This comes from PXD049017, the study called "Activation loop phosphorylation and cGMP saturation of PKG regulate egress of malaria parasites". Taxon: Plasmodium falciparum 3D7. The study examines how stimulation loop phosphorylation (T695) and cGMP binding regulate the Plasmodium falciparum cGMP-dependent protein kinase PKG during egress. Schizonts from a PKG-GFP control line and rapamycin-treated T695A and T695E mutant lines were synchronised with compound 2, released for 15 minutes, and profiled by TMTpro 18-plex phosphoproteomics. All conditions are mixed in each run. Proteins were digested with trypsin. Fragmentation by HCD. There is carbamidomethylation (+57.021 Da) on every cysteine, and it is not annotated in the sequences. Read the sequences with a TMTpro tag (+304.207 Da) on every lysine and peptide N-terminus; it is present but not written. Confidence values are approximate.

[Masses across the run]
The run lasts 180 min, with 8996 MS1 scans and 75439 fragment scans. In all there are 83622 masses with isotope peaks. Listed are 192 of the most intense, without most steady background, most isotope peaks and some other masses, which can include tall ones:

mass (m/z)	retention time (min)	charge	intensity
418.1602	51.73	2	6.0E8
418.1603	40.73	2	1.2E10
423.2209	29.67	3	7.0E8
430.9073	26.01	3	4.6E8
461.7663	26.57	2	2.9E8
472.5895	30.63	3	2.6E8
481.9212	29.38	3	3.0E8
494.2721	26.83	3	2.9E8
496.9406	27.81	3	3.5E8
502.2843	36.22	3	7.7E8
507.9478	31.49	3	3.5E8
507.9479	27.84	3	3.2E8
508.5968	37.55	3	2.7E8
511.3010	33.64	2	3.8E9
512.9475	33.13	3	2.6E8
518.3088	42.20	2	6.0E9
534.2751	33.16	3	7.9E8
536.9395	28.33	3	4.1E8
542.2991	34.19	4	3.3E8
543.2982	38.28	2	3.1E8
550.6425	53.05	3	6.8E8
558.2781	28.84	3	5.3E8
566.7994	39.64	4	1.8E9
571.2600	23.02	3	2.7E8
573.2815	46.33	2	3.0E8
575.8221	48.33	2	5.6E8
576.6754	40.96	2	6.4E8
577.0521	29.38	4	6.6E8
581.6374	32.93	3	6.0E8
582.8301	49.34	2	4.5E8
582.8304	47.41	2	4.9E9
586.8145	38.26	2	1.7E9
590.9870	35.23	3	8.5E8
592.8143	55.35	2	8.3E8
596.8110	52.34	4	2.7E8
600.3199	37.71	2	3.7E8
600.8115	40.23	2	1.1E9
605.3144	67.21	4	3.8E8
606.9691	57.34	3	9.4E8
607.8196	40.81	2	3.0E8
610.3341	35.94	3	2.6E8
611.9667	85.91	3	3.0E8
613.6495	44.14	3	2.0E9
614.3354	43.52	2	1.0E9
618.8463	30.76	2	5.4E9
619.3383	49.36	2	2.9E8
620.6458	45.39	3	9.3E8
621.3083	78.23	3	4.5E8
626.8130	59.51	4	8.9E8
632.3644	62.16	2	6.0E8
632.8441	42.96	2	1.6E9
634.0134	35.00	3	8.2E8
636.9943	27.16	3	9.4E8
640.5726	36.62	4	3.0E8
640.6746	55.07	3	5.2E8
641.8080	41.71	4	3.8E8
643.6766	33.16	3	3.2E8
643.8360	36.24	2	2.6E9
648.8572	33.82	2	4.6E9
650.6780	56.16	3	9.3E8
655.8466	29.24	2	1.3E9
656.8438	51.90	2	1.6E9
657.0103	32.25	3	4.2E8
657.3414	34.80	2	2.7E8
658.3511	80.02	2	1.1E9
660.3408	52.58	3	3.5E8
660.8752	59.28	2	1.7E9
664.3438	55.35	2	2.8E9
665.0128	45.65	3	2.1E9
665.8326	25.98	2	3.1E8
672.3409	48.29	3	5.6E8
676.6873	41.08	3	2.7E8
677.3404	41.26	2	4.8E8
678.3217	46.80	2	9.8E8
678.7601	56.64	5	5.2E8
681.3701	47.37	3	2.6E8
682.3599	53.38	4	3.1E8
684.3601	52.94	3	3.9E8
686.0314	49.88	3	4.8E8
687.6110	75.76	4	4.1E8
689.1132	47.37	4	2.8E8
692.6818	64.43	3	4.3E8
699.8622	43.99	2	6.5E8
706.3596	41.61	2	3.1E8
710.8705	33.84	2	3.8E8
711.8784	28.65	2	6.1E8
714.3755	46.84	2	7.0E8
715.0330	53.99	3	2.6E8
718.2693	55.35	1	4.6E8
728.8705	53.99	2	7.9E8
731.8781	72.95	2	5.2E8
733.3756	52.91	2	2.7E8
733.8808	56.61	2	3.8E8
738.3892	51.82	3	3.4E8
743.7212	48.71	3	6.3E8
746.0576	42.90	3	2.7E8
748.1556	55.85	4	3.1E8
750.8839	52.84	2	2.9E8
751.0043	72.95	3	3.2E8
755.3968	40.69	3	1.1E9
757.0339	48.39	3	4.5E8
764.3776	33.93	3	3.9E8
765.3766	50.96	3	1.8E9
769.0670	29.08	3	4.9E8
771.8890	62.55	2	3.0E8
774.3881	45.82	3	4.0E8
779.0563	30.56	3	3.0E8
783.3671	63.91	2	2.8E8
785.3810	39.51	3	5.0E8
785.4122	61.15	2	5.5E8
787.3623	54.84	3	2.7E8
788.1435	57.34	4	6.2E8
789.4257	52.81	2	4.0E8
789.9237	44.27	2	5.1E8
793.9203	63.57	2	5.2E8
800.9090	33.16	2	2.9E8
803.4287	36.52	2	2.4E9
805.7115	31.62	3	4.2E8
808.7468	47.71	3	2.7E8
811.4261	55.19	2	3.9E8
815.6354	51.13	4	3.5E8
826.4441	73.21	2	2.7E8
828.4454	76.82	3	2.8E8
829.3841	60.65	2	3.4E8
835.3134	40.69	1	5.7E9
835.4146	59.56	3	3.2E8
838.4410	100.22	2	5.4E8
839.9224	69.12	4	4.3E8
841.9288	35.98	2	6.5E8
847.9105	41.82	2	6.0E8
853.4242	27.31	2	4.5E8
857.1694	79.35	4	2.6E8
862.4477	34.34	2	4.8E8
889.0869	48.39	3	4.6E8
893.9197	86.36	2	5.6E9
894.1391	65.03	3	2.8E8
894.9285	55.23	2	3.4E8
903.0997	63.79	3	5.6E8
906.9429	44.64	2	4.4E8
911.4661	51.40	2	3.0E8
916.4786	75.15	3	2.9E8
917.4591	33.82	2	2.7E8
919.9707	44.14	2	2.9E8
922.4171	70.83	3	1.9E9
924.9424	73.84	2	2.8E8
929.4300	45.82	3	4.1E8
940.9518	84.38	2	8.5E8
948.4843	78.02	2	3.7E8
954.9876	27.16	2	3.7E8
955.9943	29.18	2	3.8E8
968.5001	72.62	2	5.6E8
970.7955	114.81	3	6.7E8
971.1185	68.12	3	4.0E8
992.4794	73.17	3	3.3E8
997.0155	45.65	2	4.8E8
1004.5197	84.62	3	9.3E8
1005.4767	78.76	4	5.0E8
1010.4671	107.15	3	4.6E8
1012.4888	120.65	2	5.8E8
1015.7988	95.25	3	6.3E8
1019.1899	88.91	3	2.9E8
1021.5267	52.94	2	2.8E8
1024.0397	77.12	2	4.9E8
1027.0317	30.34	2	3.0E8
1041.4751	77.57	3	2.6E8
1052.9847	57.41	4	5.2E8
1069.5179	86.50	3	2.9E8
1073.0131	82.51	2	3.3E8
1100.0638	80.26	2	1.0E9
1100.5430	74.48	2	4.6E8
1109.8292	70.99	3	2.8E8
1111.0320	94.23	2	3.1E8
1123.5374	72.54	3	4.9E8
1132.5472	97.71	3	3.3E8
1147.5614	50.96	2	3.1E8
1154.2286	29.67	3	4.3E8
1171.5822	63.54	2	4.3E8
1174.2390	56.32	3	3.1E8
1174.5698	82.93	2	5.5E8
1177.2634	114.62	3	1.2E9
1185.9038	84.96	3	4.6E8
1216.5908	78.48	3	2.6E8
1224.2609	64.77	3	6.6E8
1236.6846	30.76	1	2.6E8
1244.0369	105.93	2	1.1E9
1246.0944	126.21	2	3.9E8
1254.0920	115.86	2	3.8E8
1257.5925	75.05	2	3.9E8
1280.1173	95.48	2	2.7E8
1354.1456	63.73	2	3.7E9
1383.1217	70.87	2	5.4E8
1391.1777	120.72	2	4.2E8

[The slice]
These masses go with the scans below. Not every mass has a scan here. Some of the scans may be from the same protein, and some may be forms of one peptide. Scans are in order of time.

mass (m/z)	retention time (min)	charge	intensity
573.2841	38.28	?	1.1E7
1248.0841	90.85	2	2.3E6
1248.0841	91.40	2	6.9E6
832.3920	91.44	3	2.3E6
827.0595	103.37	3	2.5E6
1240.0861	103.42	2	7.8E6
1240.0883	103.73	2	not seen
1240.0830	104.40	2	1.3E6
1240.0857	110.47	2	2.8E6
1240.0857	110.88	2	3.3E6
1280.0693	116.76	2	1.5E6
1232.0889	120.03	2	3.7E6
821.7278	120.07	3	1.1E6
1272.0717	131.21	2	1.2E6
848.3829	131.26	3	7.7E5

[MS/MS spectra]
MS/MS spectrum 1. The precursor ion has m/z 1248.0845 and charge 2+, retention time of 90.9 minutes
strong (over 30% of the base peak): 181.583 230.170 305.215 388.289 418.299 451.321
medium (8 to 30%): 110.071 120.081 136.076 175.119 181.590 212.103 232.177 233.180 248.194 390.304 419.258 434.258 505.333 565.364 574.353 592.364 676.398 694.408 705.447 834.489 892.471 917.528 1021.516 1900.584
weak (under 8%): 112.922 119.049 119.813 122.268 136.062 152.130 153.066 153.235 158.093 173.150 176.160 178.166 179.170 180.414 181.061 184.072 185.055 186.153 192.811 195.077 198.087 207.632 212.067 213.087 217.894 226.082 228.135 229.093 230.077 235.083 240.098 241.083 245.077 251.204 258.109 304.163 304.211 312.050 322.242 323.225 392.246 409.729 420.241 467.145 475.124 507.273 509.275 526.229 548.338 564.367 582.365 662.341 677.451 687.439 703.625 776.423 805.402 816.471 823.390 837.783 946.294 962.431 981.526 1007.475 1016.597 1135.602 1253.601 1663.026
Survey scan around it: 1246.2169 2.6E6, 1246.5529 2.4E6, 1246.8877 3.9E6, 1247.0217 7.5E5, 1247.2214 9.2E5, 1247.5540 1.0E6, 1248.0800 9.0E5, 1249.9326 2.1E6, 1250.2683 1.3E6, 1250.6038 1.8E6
Plausible peptides:
1. ISSIEM(ox)VS(ph)YEM(ox)DENK	90%
2. ISSIEM(ox)VSY(ph)EM(ox)DENK	10%
Positional isomers that this scan does not fully resolve.
Source protein: glutamate--cysteine ligase (PF3D7_0918900, Q8I2W4)
Matched peaks, assuming the first:
- 136.076: imm Y
- 305.215: tag ion
- 390.304: a1
- 418.299: b1
- 451.321: y1
- 505.333: b2
- 548.338: y2-NH3
- 564.367: a3
- 565.364: y2
- 574.353: b3-H2O
- 592.364: b3
- 676.398: y3-H2O
- 677.451: a4
- 687.439: b4-H2O
- 694.408: y3
- 705.447: b4
- 834.489: b5
- 892.471: y5-CH4SO
- 917.528: b6-CH4SO
- 981.526: b6
- 1016.597: b7-CH4SO
- 1021.516: y6-CH4SO

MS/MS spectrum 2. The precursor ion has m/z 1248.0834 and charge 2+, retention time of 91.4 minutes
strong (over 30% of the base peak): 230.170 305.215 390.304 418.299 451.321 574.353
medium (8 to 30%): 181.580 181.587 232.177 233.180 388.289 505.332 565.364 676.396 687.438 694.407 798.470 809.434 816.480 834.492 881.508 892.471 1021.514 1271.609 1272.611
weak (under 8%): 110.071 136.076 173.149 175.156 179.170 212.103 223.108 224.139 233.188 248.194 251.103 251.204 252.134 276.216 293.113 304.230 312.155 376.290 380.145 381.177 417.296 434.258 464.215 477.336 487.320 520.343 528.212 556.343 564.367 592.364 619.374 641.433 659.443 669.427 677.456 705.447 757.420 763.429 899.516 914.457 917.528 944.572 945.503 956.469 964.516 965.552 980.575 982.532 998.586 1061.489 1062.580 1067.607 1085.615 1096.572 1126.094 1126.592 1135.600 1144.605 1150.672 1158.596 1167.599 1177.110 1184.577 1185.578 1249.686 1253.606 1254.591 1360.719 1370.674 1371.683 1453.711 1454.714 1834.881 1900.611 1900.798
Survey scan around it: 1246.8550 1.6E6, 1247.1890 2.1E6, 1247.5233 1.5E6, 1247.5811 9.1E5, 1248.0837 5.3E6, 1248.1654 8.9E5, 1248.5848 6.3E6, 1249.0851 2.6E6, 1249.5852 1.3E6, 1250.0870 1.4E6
The same precursor as scan 1 and at about the same time. A modification may sit on another residue here, which would move the fragments between the two sites. The peaks in common include that scan's b1, b2, y1, y2 and y3.
Plausible peptides:
1. ISS(ph)IEM(ox)VSYEM(ox)DENK	70%
2. ISSIEM(ox)VS(ph)YEM(ox)DENK	30%
Positional isomers that this scan does not fully resolve.
Source protein: glutamate--cysteine ligase (PF3D7_0918900, Q8I2W4)
Matched peaks, assuming the first:
- 136.076: imm Y
- 223.108: internal SY-CO
- 251.103: internal SY
- 293.113: internal YE
- 305.215: tag ion
- 380.145: internal SYE
- 390.304: a1
- 418.299: b1
- 451.321: y1
- 477.336: a2
- 487.320: b2-H2O
- 505.332: b2
- 565.364: y2
- 574.353: b3-H3PO4
- 676.396: y3-H2O
- 687.438: b4-H3PO4
- 694.407: y3
- 809.434: y4
- 816.480: b5-H3PO4
- 892.471: y5-CH4SO
- 914.457: b5
- 956.469: y5
- 1021.514: y6-CH4SO
- 1061.489: b6
- 1062.580: b7-H3PO4
- 1184.577: y7-CH4SO
- 1185.578: y7-CH4SO 13C
- 1271.609: y8-CH4SO
- 1272.611: y8-CH4SO 13C
- 1370.674: y9-CH4SO
- 1371.683: y9-CH4SO 13C

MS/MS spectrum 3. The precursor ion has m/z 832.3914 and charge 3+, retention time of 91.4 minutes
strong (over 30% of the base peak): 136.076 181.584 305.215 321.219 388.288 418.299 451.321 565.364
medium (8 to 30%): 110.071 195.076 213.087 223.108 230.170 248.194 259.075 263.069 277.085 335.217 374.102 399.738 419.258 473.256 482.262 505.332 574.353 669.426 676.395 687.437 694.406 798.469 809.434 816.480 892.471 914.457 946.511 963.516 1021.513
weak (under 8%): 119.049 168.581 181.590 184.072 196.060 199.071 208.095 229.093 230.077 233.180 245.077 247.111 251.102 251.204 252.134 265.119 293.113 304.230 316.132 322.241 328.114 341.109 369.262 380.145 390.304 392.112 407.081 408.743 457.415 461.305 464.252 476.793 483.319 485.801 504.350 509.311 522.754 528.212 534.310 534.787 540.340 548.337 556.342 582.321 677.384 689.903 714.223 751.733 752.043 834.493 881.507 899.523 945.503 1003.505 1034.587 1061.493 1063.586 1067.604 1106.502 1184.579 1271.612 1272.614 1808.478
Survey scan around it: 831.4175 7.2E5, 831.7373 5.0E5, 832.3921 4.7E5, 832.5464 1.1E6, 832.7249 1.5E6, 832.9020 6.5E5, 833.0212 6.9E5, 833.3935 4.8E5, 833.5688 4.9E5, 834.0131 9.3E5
The same neutral mass as scan 1, at another charge and at about the same time. A modification may sit on another residue here, which would move the fragments between the two sites. Recurring here: that scan's b1, b2, y1, y2 and y3.
Plausible peptides:
1. ISS(ph)IEM(ox)VSYEM(ox)DENK	98%
Source protein: glutamate--cysteine ligase (PF3D7_0918900, Q8I2W4)
Matched peaks:
- 136.076: imm Y
- 305.215: tag ion
- 374.102: internal EM(ox)D-H2O
- 380.145: internal SYE
- 390.304: a1
- 392.112: internal EM(ox)D
- 418.299: b1
- 451.321: y1
- 505.332: b2
- 548.337: y2-NH3
- 565.364: y2
- 574.353: b3-H3PO4
- 676.395: y3-H2O
- 677.384: y3-NH3
- 687.437: b4-H3PO4
- 694.406: y3
- 809.434: y4
- 816.480: b5-H3PO4
- 892.471: y5-CH4SO
- 914.457: b5
- 963.516: b6-H3PO4
- 1021.513: y6-CH4SO
- 1061.493: b6
- 1184.579: y7-CH4SO
- 1271.612: y8-CH4SO
- 1272.614: y8-CH4SO 13C

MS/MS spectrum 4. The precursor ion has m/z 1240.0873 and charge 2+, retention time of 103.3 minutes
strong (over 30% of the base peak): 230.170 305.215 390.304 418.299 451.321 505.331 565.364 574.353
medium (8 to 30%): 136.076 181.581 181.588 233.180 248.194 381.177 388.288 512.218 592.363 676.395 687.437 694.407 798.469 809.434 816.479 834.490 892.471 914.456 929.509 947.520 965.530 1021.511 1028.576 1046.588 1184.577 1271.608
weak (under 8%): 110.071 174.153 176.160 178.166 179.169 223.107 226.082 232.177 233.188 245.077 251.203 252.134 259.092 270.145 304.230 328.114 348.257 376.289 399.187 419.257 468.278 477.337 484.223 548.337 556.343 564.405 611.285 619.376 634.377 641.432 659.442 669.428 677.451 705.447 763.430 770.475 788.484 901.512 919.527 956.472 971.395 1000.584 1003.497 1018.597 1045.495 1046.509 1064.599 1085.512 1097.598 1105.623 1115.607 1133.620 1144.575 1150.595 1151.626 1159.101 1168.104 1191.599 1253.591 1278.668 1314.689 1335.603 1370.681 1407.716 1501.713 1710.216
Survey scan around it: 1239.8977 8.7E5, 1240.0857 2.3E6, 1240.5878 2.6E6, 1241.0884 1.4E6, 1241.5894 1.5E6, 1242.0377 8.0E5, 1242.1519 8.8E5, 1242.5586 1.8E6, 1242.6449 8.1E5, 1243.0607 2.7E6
Against scan 3, this peptide measures about 15.99 Da lighter. The peaks in common include scan 3's b1, b2, b5, y1, y2, y3 and y4. Moved by the same mass: scan 3's b6 to 1045.495.
Plausible peptides:
1. ISS(ph)IEMVSYEM(ox)DENK	95%
Source protein: glutamate--cysteine ligase (PF3D7_0918900, Q8I2W4)
Matched peaks:
- 136.076: imm Y
- 245.077: internal DE
- 305.215: tag ion
- 390.304: a1
- 418.299: b1
- 451.321: y1
- 477.337: a2
- 505.331: b2
- 548.337: y2-NH3
- 565.364: y2
- 574.353: b3-H3PO4
- 676.395: y3-H2O
- 687.437: b4-H3PO4
- 694.407: y3
- 809.434: y4
- 816.479: b5-H3PO4
- 892.471: y5-CH4SO
- 914.456: b5
- 947.520: b6-H3PO4
- 956.472: y5
- 1021.511: y6-CH4SO
- 1045.495: b6
- 1046.588: b7-H3PO4
- 1085.512: y6
- 1133.620: b8-H3PO4
- 1144.575: b7
- 1184.577: y7-CH4SO
- 1271.608: y8-CH4SO
- 1335.603: y8
- 1370.681: y9-CH4SO
- 1501.713: y10-CH4SO

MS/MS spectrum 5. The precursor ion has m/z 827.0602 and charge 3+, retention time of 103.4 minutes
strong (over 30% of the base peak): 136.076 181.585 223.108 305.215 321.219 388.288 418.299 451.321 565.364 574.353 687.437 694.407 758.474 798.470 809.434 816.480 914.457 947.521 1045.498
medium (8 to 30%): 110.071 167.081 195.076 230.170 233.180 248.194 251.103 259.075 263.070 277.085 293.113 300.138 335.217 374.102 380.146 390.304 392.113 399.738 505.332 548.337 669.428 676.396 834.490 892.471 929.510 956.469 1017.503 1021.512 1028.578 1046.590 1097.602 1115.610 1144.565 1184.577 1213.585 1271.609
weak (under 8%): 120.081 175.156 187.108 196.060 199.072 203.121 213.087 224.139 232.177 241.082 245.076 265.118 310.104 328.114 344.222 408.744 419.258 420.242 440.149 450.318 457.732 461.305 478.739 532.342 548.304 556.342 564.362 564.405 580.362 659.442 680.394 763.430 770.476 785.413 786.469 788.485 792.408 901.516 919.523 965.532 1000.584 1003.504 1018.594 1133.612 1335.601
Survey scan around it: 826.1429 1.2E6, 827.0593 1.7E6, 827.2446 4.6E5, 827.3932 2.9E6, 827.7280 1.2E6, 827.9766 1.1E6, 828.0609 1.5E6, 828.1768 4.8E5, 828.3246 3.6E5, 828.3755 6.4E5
Same neutral mass as scan 4, at another charge and at about the same time. Recurring here: that scan's b6, b7, y1, y2, y3, y4, y5 and y8.
Plausible peptides:
1. ISS(ph)IEMVSYEM(ox)DENK	98%
Source protein: glutamate--cysteine ligase (PF3D7_0918900, Q8I2W4)
Matched peaks:
- 136.076: imm Y
- 187.108: internal VS
- 223.108: internal SY-CO
- 245.076: internal DE
- 251.103: internal SY
- 259.075: internal EM(ox)-H2O
- 263.070: internal M(ox)D
- 265.118: internal YE-CO
- 277.085: internal EM(ox)
- 293.113: internal YE
- 305.215: tag ion
- 374.102: internal EM(ox)D-H2O
- 380.146: internal SYE
- 390.304: a1
- 392.113: internal EM(ox)D
- 418.299: b1
- 440.149: internal YEM(ox)
- 451.321: y1
- 478.739: y5^2
- 505.332: b2
- 548.337: y2-NH3
- 565.364: y2
- 574.353: b3-H3PO4
- 676.396: y3-H2O
- 687.437: b4-H3PO4
- 694.407: y3
- 785.413: b4
- 792.408: y4-NH3
- 809.434: y4
- 816.480: b5-H3PO4
- 892.471: y5-CH4SO
- 914.457: b5
- 947.521: b6-H3PO4
- 956.469: y5
- 1017.503: a6
- 1021.512: y6-CH4SO
- 1045.498: b6
- 1046.590: b7-H3PO4
- 1133.612: b8-H3PO4
- 1144.565: b7
- 1184.577: y7-CH4SO
- 1213.585: b8-H2O
- 1271.609: y8-CH4SO
- 1335.601: y8

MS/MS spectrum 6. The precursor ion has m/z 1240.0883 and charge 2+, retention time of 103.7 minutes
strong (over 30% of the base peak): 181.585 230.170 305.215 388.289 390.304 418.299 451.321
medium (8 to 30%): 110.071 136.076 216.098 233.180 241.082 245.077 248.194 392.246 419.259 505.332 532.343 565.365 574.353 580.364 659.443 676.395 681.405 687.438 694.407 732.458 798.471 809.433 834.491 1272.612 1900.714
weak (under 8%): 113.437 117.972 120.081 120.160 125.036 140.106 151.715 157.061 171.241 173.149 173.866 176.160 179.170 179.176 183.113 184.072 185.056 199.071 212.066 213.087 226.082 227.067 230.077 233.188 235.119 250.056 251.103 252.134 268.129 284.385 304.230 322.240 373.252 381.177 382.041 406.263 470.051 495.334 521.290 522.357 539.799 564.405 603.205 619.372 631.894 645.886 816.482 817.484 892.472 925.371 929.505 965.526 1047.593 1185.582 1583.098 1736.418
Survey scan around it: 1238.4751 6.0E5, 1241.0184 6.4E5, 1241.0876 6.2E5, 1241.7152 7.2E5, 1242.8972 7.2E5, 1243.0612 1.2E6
The same precursor as scan 4 and at about the same time. A modification may sit on another residue here, which would move the fragments between the two sites. Shared peaks include scan 4's b1, b2, y1, y2, y3 and y4.
Plausible peptides:
1. ISSIEMVS(ph)YEM(ox)DENK	80%
2. ISSIEM(ox)VS(ph)YEMDENK	10%
Positional isomers that this scan does not fully resolve.
Source protein: glutamate--cysteine ligase (PF3D7_0918900, Q8I2W4)
Matched peaks, assuming the first:
- 136.076: imm Y
- 305.215: tag ion
- 390.304: a1
- 418.299: b1
- 451.321: y1
- 505.332: b2
- 565.365: y2
- 574.353: b3-H2O
- 676.395: y3-H2O
- 687.438: b4-H2O
- 694.407: y3
- 809.433: y4
- 816.482: b5-H2O
- 834.491: b5
- 892.472: y5-CH4SO
- 965.526: b6

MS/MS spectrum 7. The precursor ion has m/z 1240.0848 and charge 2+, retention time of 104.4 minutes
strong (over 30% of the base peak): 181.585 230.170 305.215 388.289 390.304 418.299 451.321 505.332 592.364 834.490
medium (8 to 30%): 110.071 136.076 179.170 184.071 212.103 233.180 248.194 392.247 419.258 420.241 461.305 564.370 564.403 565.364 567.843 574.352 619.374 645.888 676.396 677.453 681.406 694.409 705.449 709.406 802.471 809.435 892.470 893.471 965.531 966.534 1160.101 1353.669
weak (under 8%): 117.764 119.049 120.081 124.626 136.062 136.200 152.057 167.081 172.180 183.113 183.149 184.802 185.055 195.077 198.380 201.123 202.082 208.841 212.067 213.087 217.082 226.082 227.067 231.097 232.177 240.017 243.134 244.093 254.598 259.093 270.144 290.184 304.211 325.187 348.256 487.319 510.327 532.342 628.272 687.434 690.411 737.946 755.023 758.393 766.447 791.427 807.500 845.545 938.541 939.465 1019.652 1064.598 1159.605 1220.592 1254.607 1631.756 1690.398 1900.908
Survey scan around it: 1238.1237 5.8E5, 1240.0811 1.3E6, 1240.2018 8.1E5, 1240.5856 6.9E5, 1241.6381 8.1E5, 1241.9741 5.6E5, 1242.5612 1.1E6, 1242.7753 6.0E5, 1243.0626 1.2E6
The same neutral mass as scan 5, in a different charge state. A modification may sit on another residue here, which would move the fragments between the two sites. Recurring here: that scan's b1, b2, y1, y2, y3 and y4.
Plausible peptides:
1. ISSIEMVS(ph)YEM(ox)DENK	90%
2. ISSIEMVSY(ph)EM(ox)DENK	5%
Positional isomers that this scan does not fully resolve.
Source protein: glutamate--cysteine ligase (PF3D7_0918900, Q8I2W4)
Matched peaks, assuming the first:
- 136.076: imm Y
- 305.215: tag ion
- 390.304: a1
- 418.299: b1
- 451.321: y1
- 487.319: b2-H2O
- 505.332: b2
- 564.370: a3
- 565.364: y2
- 574.352: b3-H2O
- 592.364: b3
- 676.396: y3-H2O
- 677.453: a4
- 687.434: b4-H2O
- 694.409: y3
- 705.449: b4
- 791.427: y4-H2O
- 809.435: y4
- 834.490: b5
- 892.470: y5-CH4SO
- 893.471: y5-CH4SO 13C
- 965.531: b6
- 966.534: b6 13C
- 1064.598: b7

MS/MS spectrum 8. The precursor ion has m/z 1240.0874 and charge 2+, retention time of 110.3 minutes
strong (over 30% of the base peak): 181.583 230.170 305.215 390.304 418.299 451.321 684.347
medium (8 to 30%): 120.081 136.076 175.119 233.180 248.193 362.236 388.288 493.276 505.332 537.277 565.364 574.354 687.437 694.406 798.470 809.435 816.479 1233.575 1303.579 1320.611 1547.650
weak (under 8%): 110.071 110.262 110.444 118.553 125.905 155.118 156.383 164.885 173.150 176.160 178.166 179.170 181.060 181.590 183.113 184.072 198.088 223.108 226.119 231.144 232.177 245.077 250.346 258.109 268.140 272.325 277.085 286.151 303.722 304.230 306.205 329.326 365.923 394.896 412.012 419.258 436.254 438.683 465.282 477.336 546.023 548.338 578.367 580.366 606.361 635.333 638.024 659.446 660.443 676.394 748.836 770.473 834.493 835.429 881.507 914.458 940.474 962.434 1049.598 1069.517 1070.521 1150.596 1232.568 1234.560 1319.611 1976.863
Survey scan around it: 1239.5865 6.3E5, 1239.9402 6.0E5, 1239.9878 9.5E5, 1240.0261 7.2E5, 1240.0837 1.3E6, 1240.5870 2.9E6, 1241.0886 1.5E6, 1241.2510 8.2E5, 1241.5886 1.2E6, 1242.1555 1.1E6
The same precursor as scan 4, but 7 min later. A modification may sit on another residue here, which would move the fragments between the two sites. The peaks in common include that scan's b1, b2, b5, y1, y2, y3 and y4.
Plausible peptides:
1. ISS(ph)IEM(ox)VSYEMDENK	99%
Source protein: glutamate--cysteine ligase (PF3D7_0918900, Q8I2W4)
Matched peaks:
- 136.076: imm Y
- 305.215: tag ion
- 390.304: a1
- 418.299: b1
- 451.321: y1
- 477.336: a2
- 505.332: b2
- 548.338: y2-NH3
- 565.364: y2
- 574.354: b3-H3PO4
- 676.394: y3-H2O
- 687.437: b4-H3PO4
- 694.406: y3
- 809.435: y4
- 816.479: b5-H3PO4
- 914.458: b5
- 940.474: y5
- 1069.517: y6
- 1319.611: y8

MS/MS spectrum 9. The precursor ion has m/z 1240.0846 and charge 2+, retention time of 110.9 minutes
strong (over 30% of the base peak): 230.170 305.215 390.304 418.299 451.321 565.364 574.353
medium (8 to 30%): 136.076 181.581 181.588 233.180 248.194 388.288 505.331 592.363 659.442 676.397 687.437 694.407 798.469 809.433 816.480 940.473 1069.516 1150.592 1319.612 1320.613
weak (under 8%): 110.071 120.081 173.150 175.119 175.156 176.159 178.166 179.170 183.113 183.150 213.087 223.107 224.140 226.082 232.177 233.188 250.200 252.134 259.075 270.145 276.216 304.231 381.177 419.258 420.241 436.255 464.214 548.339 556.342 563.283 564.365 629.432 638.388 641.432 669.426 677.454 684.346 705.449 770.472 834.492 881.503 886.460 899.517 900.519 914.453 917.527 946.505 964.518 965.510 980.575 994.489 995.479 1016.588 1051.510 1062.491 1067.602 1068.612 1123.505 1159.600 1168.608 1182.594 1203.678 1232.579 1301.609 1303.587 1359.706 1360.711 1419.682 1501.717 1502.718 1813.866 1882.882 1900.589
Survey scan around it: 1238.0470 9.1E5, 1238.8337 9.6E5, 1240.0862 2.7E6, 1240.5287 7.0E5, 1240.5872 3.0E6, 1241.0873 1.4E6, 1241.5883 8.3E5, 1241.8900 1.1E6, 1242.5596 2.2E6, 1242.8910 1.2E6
Same precursor as scan 7, but 6 min later. A modification may sit on another residue here, which would move the fragments between the two sites. The peaks in common include scan 7's b1, b2, y1, y2, y3 and y4.
Plausible peptides:
1. ISS(ph)IEM(ox)VSYEMDENK	60%
2. ISSIEM(ox)VS(ph)YEMDENK	35%
Positional isomers that this scan does not fully resolve.
Source protein: glutamate--cysteine ligase (PF3D7_0918900, Q8I2W4)
Matched peaks, assuming the first:
- 136.076: imm Y
- 305.215: tag ion
- 390.304: a1
- 418.299: b1
- 451.321: y1
- 505.331: b2
- 548.339: y2-NH3
- 565.364: y2
- 574.353: b3-H3PO4
- 676.397: y3-H2O
- 687.437: b4-H3PO4
- 694.407: y3
- 809.433: y4
- 816.480: b5-H3PO4
- 886.460: a5
- 914.453: b5
- 940.473: y5
- 1051.510: y6-H2O
- 1069.516: y6
- 1232.579: y7
- 1301.609: y8-H2O
- 1319.612: y8
- 1320.613: y8 13C
- 1501.717: y10-CH4SO
- 1502.718: y10-CH4SO 13C

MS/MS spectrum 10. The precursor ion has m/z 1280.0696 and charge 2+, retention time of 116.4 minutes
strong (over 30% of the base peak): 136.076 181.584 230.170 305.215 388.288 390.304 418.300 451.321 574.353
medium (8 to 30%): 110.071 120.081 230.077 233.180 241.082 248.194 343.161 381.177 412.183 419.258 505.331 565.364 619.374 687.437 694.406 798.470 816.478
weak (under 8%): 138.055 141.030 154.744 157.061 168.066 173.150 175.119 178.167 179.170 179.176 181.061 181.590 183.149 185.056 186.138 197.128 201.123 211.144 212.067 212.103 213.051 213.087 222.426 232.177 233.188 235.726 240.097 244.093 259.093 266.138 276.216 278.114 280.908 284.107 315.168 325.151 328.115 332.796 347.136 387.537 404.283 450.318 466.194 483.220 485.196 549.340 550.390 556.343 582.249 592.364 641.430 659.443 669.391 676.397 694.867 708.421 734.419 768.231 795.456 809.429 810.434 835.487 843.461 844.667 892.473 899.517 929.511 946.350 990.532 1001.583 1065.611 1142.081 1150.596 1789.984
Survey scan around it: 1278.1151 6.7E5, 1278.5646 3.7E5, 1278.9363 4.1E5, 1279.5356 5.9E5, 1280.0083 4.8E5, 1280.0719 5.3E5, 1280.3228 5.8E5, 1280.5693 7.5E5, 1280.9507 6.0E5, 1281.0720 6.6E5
Relative to scan 1, this peptide measures about 63.97 Da heavier. Shared peaks include that scan's b1, b2, y1, y2 and y3.
Plausible peptides:
1. ISS(ph)IEM(ox)VS(ph)YEMDENK	70%
2. ISS(ph)IEM(ox)VSY(ph)EMDENK	15%
3. ISSIEM(ox)VS(ph)Y(ph)EMDENK	5%
Positional isomers that this scan does not fully resolve.
Source protein: glutamate--cysteine ligase (PF3D7_0918900, Q8I2W4)
Matched peaks, assuming the first:
- 136.076: imm Y
- 305.215: tag ion
- 390.304: a1
- 418.300: b1
- 451.321: y1
- 505.331: b2
- 565.364: y2
- 574.353: b3-H3PO4
- 676.397: y3-H2O
- 687.437: b4-H3PO4
- 694.406: y3
- 809.429: y4
- 816.478: b5-H3PO4

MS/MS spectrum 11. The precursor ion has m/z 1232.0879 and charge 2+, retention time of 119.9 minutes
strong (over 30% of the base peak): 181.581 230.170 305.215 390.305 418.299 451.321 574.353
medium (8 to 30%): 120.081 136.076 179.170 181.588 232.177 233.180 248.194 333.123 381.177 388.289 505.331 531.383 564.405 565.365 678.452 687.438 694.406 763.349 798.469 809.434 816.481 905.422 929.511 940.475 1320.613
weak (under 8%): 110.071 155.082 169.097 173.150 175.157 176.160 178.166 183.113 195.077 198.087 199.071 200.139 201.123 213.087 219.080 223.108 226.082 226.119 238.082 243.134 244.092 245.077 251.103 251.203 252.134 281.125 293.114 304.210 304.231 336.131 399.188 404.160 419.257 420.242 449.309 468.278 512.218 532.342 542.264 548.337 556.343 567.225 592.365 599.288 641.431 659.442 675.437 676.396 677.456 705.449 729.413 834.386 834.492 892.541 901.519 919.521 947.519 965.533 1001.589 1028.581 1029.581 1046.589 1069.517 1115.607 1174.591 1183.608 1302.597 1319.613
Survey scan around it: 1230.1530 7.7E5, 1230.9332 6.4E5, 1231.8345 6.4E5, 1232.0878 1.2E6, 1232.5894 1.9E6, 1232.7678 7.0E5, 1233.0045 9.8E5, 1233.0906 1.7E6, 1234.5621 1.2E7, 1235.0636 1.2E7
Compared with scan 7, the neutral mass is about 15.99 Da lighter. Recurring here: that scan's b1, b2, y1, y2, y3 and y4.
Plausible peptides:
1. ISS(ph)IEMVSYEMDENK	50%
2. ISSIEMVS(ph)YEMDENK	45%
Positional isomers that this scan does not fully resolve.
Source protein: glutamate--cysteine ligase (PF3D7_0918900, Q8I2W4)
Matched peaks, assuming the first:
- 136.076: imm Y
- 305.215: tag ion
- 390.305: a1
- 418.299: b1
- 451.321: y1
- 505.331: b2
- 548.337: y2-NH3
- 565.365: y2
- 574.353: b3-H3PO4
- 676.396: y3-H2O
- 687.438: b4-H3PO4
- 694.406: y3
- 809.434: y4
- 816.481: b5-H3PO4
- 940.475: y5
- 947.519: b6-H3PO4
- 1046.589: b7-H3PO4
- 1069.517: y6
- 1302.597: y8-NH3
- 1319.613: y8
- 1320.613: y8 13C

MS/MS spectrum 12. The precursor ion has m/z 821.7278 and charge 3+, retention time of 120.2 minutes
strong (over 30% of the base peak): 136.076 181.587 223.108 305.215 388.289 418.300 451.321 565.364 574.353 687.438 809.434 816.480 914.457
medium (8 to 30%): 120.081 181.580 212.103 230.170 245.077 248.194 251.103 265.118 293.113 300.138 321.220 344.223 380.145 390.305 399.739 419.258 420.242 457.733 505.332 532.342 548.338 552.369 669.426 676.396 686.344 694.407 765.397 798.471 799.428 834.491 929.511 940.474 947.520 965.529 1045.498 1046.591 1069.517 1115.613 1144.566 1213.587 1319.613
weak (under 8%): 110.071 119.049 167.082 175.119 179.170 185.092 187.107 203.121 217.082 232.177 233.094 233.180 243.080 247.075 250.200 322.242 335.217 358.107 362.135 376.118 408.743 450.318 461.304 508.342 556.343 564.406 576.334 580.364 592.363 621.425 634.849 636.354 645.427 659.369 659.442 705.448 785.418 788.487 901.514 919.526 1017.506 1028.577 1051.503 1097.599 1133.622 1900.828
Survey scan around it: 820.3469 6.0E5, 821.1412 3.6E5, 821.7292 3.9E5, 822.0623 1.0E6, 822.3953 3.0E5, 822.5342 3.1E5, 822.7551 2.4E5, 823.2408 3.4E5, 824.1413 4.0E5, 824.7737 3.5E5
Compared with scan 7, this peptide measures about 15.99 Da lighter. Recurring here: scan 7's b1, b2, y1, y2, y3 and y4.
Plausible peptides:
1. ISS(ph)IEMVSYEMDENK	98%
Source protein: glutamate--cysteine ligase (PF3D7_0918900, Q8I2W4)
Matched peaks:
- 136.076: imm Y
- 187.107: internal VS
- 217.082: internal DE-CO
- 223.108: internal SY-CO
- 233.094: internal SY-H2O
- 245.077: internal DE
- 247.075: internal MD
- 251.103: internal SY
- 265.118: internal YE-CO
- 293.113: internal YE
- 305.215: tag ion
- 358.107: internal EMD-H2O
- 362.135: internal SYE-H2O
- 376.118: internal EMD
- 380.145: internal SYE
- 390.305: a1
- 418.300: b1
- 451.321: y1
- 505.332: b2
- 548.338: y2-NH3
- 565.364: y2
- 574.353: b3-H3PO4
- 676.396: y3-H2O
- 687.438: b4-H3PO4
- 694.407: y3
- 785.418: b4
- 809.434: y4
- 816.480: b5-H3PO4
- 914.457: b5
- 940.474: y5
- 947.520: b6-H3PO4
- 1017.506: a6
- 1045.498: b6
- 1046.591: b7-H3PO4
- 1051.503: y6-H2O
- 1069.517: y6
- 1133.622: b8-H3PO4
- 1144.566: b7
- 1213.587: b8-H2O
- 1319.613: y8

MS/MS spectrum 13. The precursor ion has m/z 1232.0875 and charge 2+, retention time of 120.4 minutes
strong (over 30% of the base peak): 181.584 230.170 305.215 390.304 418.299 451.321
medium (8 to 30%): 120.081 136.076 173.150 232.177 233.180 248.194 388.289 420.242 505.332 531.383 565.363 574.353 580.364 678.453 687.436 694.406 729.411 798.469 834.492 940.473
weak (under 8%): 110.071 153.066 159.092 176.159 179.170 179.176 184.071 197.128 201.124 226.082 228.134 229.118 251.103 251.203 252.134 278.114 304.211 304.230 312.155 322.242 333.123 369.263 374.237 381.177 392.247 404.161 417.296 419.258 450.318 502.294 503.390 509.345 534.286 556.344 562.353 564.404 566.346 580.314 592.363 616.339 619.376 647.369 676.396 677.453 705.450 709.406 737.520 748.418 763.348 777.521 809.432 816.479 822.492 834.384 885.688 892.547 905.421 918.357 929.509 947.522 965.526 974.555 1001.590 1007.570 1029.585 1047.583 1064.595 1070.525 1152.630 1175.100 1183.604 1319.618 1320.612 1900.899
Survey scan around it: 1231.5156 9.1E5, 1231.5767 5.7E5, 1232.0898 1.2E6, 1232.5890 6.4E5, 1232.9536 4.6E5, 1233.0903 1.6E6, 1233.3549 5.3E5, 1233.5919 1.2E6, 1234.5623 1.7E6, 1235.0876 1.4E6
Same neutral mass as scan 12, in a different charge state and at about the same time. A modification may sit on another residue here, which would move the fragments between the two sites. Recurring here: that scan's b1, b2, y1, y2, y3, y4 and y5.
Plausible peptides:
1. ISSIEMVS(ph)YEMDENK	85%
2. ISSIEMVSY(ph)EMDENK	10%
Positional isomers that this scan does not fully resolve.
Source protein: glutamate--cysteine ligase (PF3D7_0918900, Q8I2W4)
Matched peaks, assuming the first:
- 136.076: imm Y
- 305.215: tag ion
- 390.304: a1
- 418.299: b1
- 451.321: y1
- 505.332: b2
- 565.363: y2
- 574.353: b3-H2O
- 592.363: b3
- 676.396: y3-H2O
- 677.453: a4
- 687.436: b4-H2O
- 694.406: y3
- 705.450: b4
- 809.432: y4
- 816.479: b5-H2O
- 834.492: b5
- 940.473: y5
- 947.522: b6-H2O
- 965.526: b6
- 1064.595: b7

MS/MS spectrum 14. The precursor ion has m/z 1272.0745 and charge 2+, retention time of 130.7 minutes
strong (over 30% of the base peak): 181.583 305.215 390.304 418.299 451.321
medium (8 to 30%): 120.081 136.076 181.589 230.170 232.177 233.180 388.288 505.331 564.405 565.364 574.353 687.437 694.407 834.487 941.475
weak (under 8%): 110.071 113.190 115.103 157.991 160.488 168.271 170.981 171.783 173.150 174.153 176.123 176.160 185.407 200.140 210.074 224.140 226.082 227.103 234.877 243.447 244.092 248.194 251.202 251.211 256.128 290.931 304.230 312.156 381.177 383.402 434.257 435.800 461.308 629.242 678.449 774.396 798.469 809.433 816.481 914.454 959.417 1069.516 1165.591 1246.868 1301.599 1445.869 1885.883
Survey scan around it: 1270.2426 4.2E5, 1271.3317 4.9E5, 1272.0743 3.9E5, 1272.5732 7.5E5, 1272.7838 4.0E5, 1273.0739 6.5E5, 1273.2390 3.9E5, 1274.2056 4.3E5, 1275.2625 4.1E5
Compared with scan 12, this peptide measures about 79.97 Da heavier. The peaks in common include that scan's b1, b2, b5, y1, y2, y3, y4 and y6.
Plausible peptides:
1. ISS(ph)IEMVS(ph)YEMDENK	98%
Source protein: glutamate--cysteine ligase (PF3D7_0918900, Q8I2W4)
Matched peaks:
- 136.076: imm Y
- 305.215: tag ion
- 390.304: a1
- 418.299: b1
- 451.321: y1
- 505.331: b2
- 565.364: y2
- 574.353: b3-H3PO4
- 687.437: b4-H3PO4
- 694.407: y3
- 809.433: y4
- 816.481: b5-H3PO4
- 914.454: b5
- 1069.516: y6
- 1301.599: y8-H3PO4

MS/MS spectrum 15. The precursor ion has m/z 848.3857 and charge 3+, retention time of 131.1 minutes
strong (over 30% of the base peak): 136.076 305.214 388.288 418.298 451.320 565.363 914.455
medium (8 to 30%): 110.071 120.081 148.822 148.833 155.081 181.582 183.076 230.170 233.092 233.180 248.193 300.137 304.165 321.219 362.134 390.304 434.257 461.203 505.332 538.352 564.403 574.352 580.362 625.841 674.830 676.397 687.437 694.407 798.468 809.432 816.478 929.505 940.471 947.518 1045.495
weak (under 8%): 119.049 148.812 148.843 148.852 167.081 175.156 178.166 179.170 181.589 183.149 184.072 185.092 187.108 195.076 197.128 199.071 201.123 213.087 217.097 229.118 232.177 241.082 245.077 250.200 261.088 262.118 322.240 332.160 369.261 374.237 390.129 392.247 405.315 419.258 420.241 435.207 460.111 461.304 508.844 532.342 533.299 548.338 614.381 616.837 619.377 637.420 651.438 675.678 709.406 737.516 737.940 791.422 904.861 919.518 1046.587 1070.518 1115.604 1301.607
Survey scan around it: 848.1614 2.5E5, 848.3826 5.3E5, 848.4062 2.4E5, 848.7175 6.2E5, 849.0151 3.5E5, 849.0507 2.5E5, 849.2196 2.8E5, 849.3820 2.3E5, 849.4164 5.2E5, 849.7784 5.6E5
The same neutral mass as scan 14, at another charge and at about the same time. Recurring here: that scan's b1, b2, b5, y1, y2, y3 and y4.
Plausible peptides:
1. ISS(ph)IEMVS(ph)YEMDENK	90%
2. ISS(ph)IEMVSY(ph)EMDENK	5%
Positional isomers that this scan does not fully resolve.
Source protein: glutamate--cysteine ligase (PF3D7_0918900, Q8I2W4)
Matched peaks, assuming the first:
- 136.076: imm Y
- 245.077: internal DE
- 261.088: internal EM
- 305.214: tag ion
- 390.304: a1
- 418.298: b1
- 451.320: y1
- 460.111: internal S(ph)YE
- 505.332: b2
- 548.338: y2-NH3
- 565.363: y2
- 574.352: b3-H3PO4
- 676.397: y3-H2O
- 687.437: b4-H3PO4
- 694.407: y3
- 791.422: y4-H2O
- 809.432: y4
- 816.478: b5-H3PO4
- 914.455: b5
- 940.471: y5
- 947.518: b6-H3PO4
- 1045.495: b6
- 1046.587: b7-H3PO4
- 1301.607: y8-H3PO4

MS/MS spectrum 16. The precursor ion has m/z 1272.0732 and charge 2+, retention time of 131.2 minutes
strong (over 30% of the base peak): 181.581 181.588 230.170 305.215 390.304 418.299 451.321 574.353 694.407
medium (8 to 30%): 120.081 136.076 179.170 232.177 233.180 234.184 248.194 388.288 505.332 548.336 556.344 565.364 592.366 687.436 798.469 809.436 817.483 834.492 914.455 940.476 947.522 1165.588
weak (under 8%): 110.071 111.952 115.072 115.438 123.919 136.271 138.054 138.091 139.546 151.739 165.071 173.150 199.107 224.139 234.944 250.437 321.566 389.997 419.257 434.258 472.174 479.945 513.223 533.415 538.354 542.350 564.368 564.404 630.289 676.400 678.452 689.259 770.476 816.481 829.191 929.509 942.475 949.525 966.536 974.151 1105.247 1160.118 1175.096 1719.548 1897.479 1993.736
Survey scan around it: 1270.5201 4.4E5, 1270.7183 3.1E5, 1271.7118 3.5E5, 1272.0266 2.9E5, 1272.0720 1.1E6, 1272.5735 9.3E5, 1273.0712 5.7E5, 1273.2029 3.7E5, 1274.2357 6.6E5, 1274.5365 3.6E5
Same precursor as scan 14 and at about the same time. The peaks in common include that scan's b1, b2, b5, y1, y2, y3 and y4.
Plausible peptides:
1. ISS(ph)IEMVS(ph)YEMDENK	75%
2. ISS(ph)IEMVSY(ph)EMDENK	20%
Positional isomers that this scan does not fully resolve.
Source protein: glutamate--cysteine ligase (PF3D7_0918900, Q8I2W4)
Matched peaks, assuming the first:
- 136.076: imm Y
- 305.215: tag ion
- 390.304: a1
- 418.299: b1
- 451.321: y1
- 505.332: b2
- 548.336: y2-NH3
- 565.364: y2
- 574.353: b3-H3PO4
- 676.400: y3-H2O
- 687.436: b4-H3PO4
- 694.407: y3
- 809.436: y4
- 816.481: b5-H3PO4
- 914.455: b5
- 940.476: y5
- 947.522: b6-H3PO4

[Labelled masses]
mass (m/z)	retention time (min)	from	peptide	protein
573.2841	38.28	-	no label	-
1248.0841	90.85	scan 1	ISSIEM(ox)VS(ph)YEM(ox)DENK (site uncertain)	glutamate--cysteine ligase (Q8I2W4)
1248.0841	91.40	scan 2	ISS(ph)IEM(ox)VSYEM(ox)DENK (site uncertain)	glutamate--cysteine ligase (Q8I2W4)
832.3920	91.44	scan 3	ISS(ph)IEM(ox)VSYEM(ox)DENK	glutamate--cysteine ligase (Q8I2W4)
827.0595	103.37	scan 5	ISS(ph)IEMVSYEM(ox)DENK	glutamate--cysteine ligase (Q8I2W4)
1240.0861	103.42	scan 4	ISS(ph)IEMVSYEM(ox)DENK	glutamate--cysteine ligase (Q8I2W4)
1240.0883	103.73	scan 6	ISSIEMVS(ph)YEM(ox)DENK (site uncertain)	glutamate--cysteine ligase (Q8I2W4)
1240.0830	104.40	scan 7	ISSIEMVS(ph)YEM(ox)DENK (site uncertain)	glutamate--cysteine ligase (Q8I2W4)
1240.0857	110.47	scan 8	ISS(ph)IEM(ox)VSYEMDENK	glutamate--cysteine ligase (Q8I2W4)
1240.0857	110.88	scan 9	ISS(ph)IEM(ox)VSYEMDENK (site uncertain)	glutamate--cysteine ligase (Q8I2W4)
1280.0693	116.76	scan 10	ISS(ph)IEM(ox)VS(ph)YEMDENK (site uncertain)	glutamate--cysteine ligase (Q8I2W4)
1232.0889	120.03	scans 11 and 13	ISSIEMVS(ph)YEMDENK (site uncertain)	glutamate--cysteine ligase (Q8I2W4)
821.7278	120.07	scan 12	ISS(ph)IEMVSYEMDENK	glutamate--cysteine ligase (Q8I2W4)
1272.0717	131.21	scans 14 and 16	ISS(ph)IEMVS(ph)YEMDENK	glutamate--cysteine ligase (Q8I2W4)
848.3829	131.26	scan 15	ISS(ph)IEMVS(ph)YEMDENK (site uncertain)	glutamate--cysteine ligase (Q8I2W4)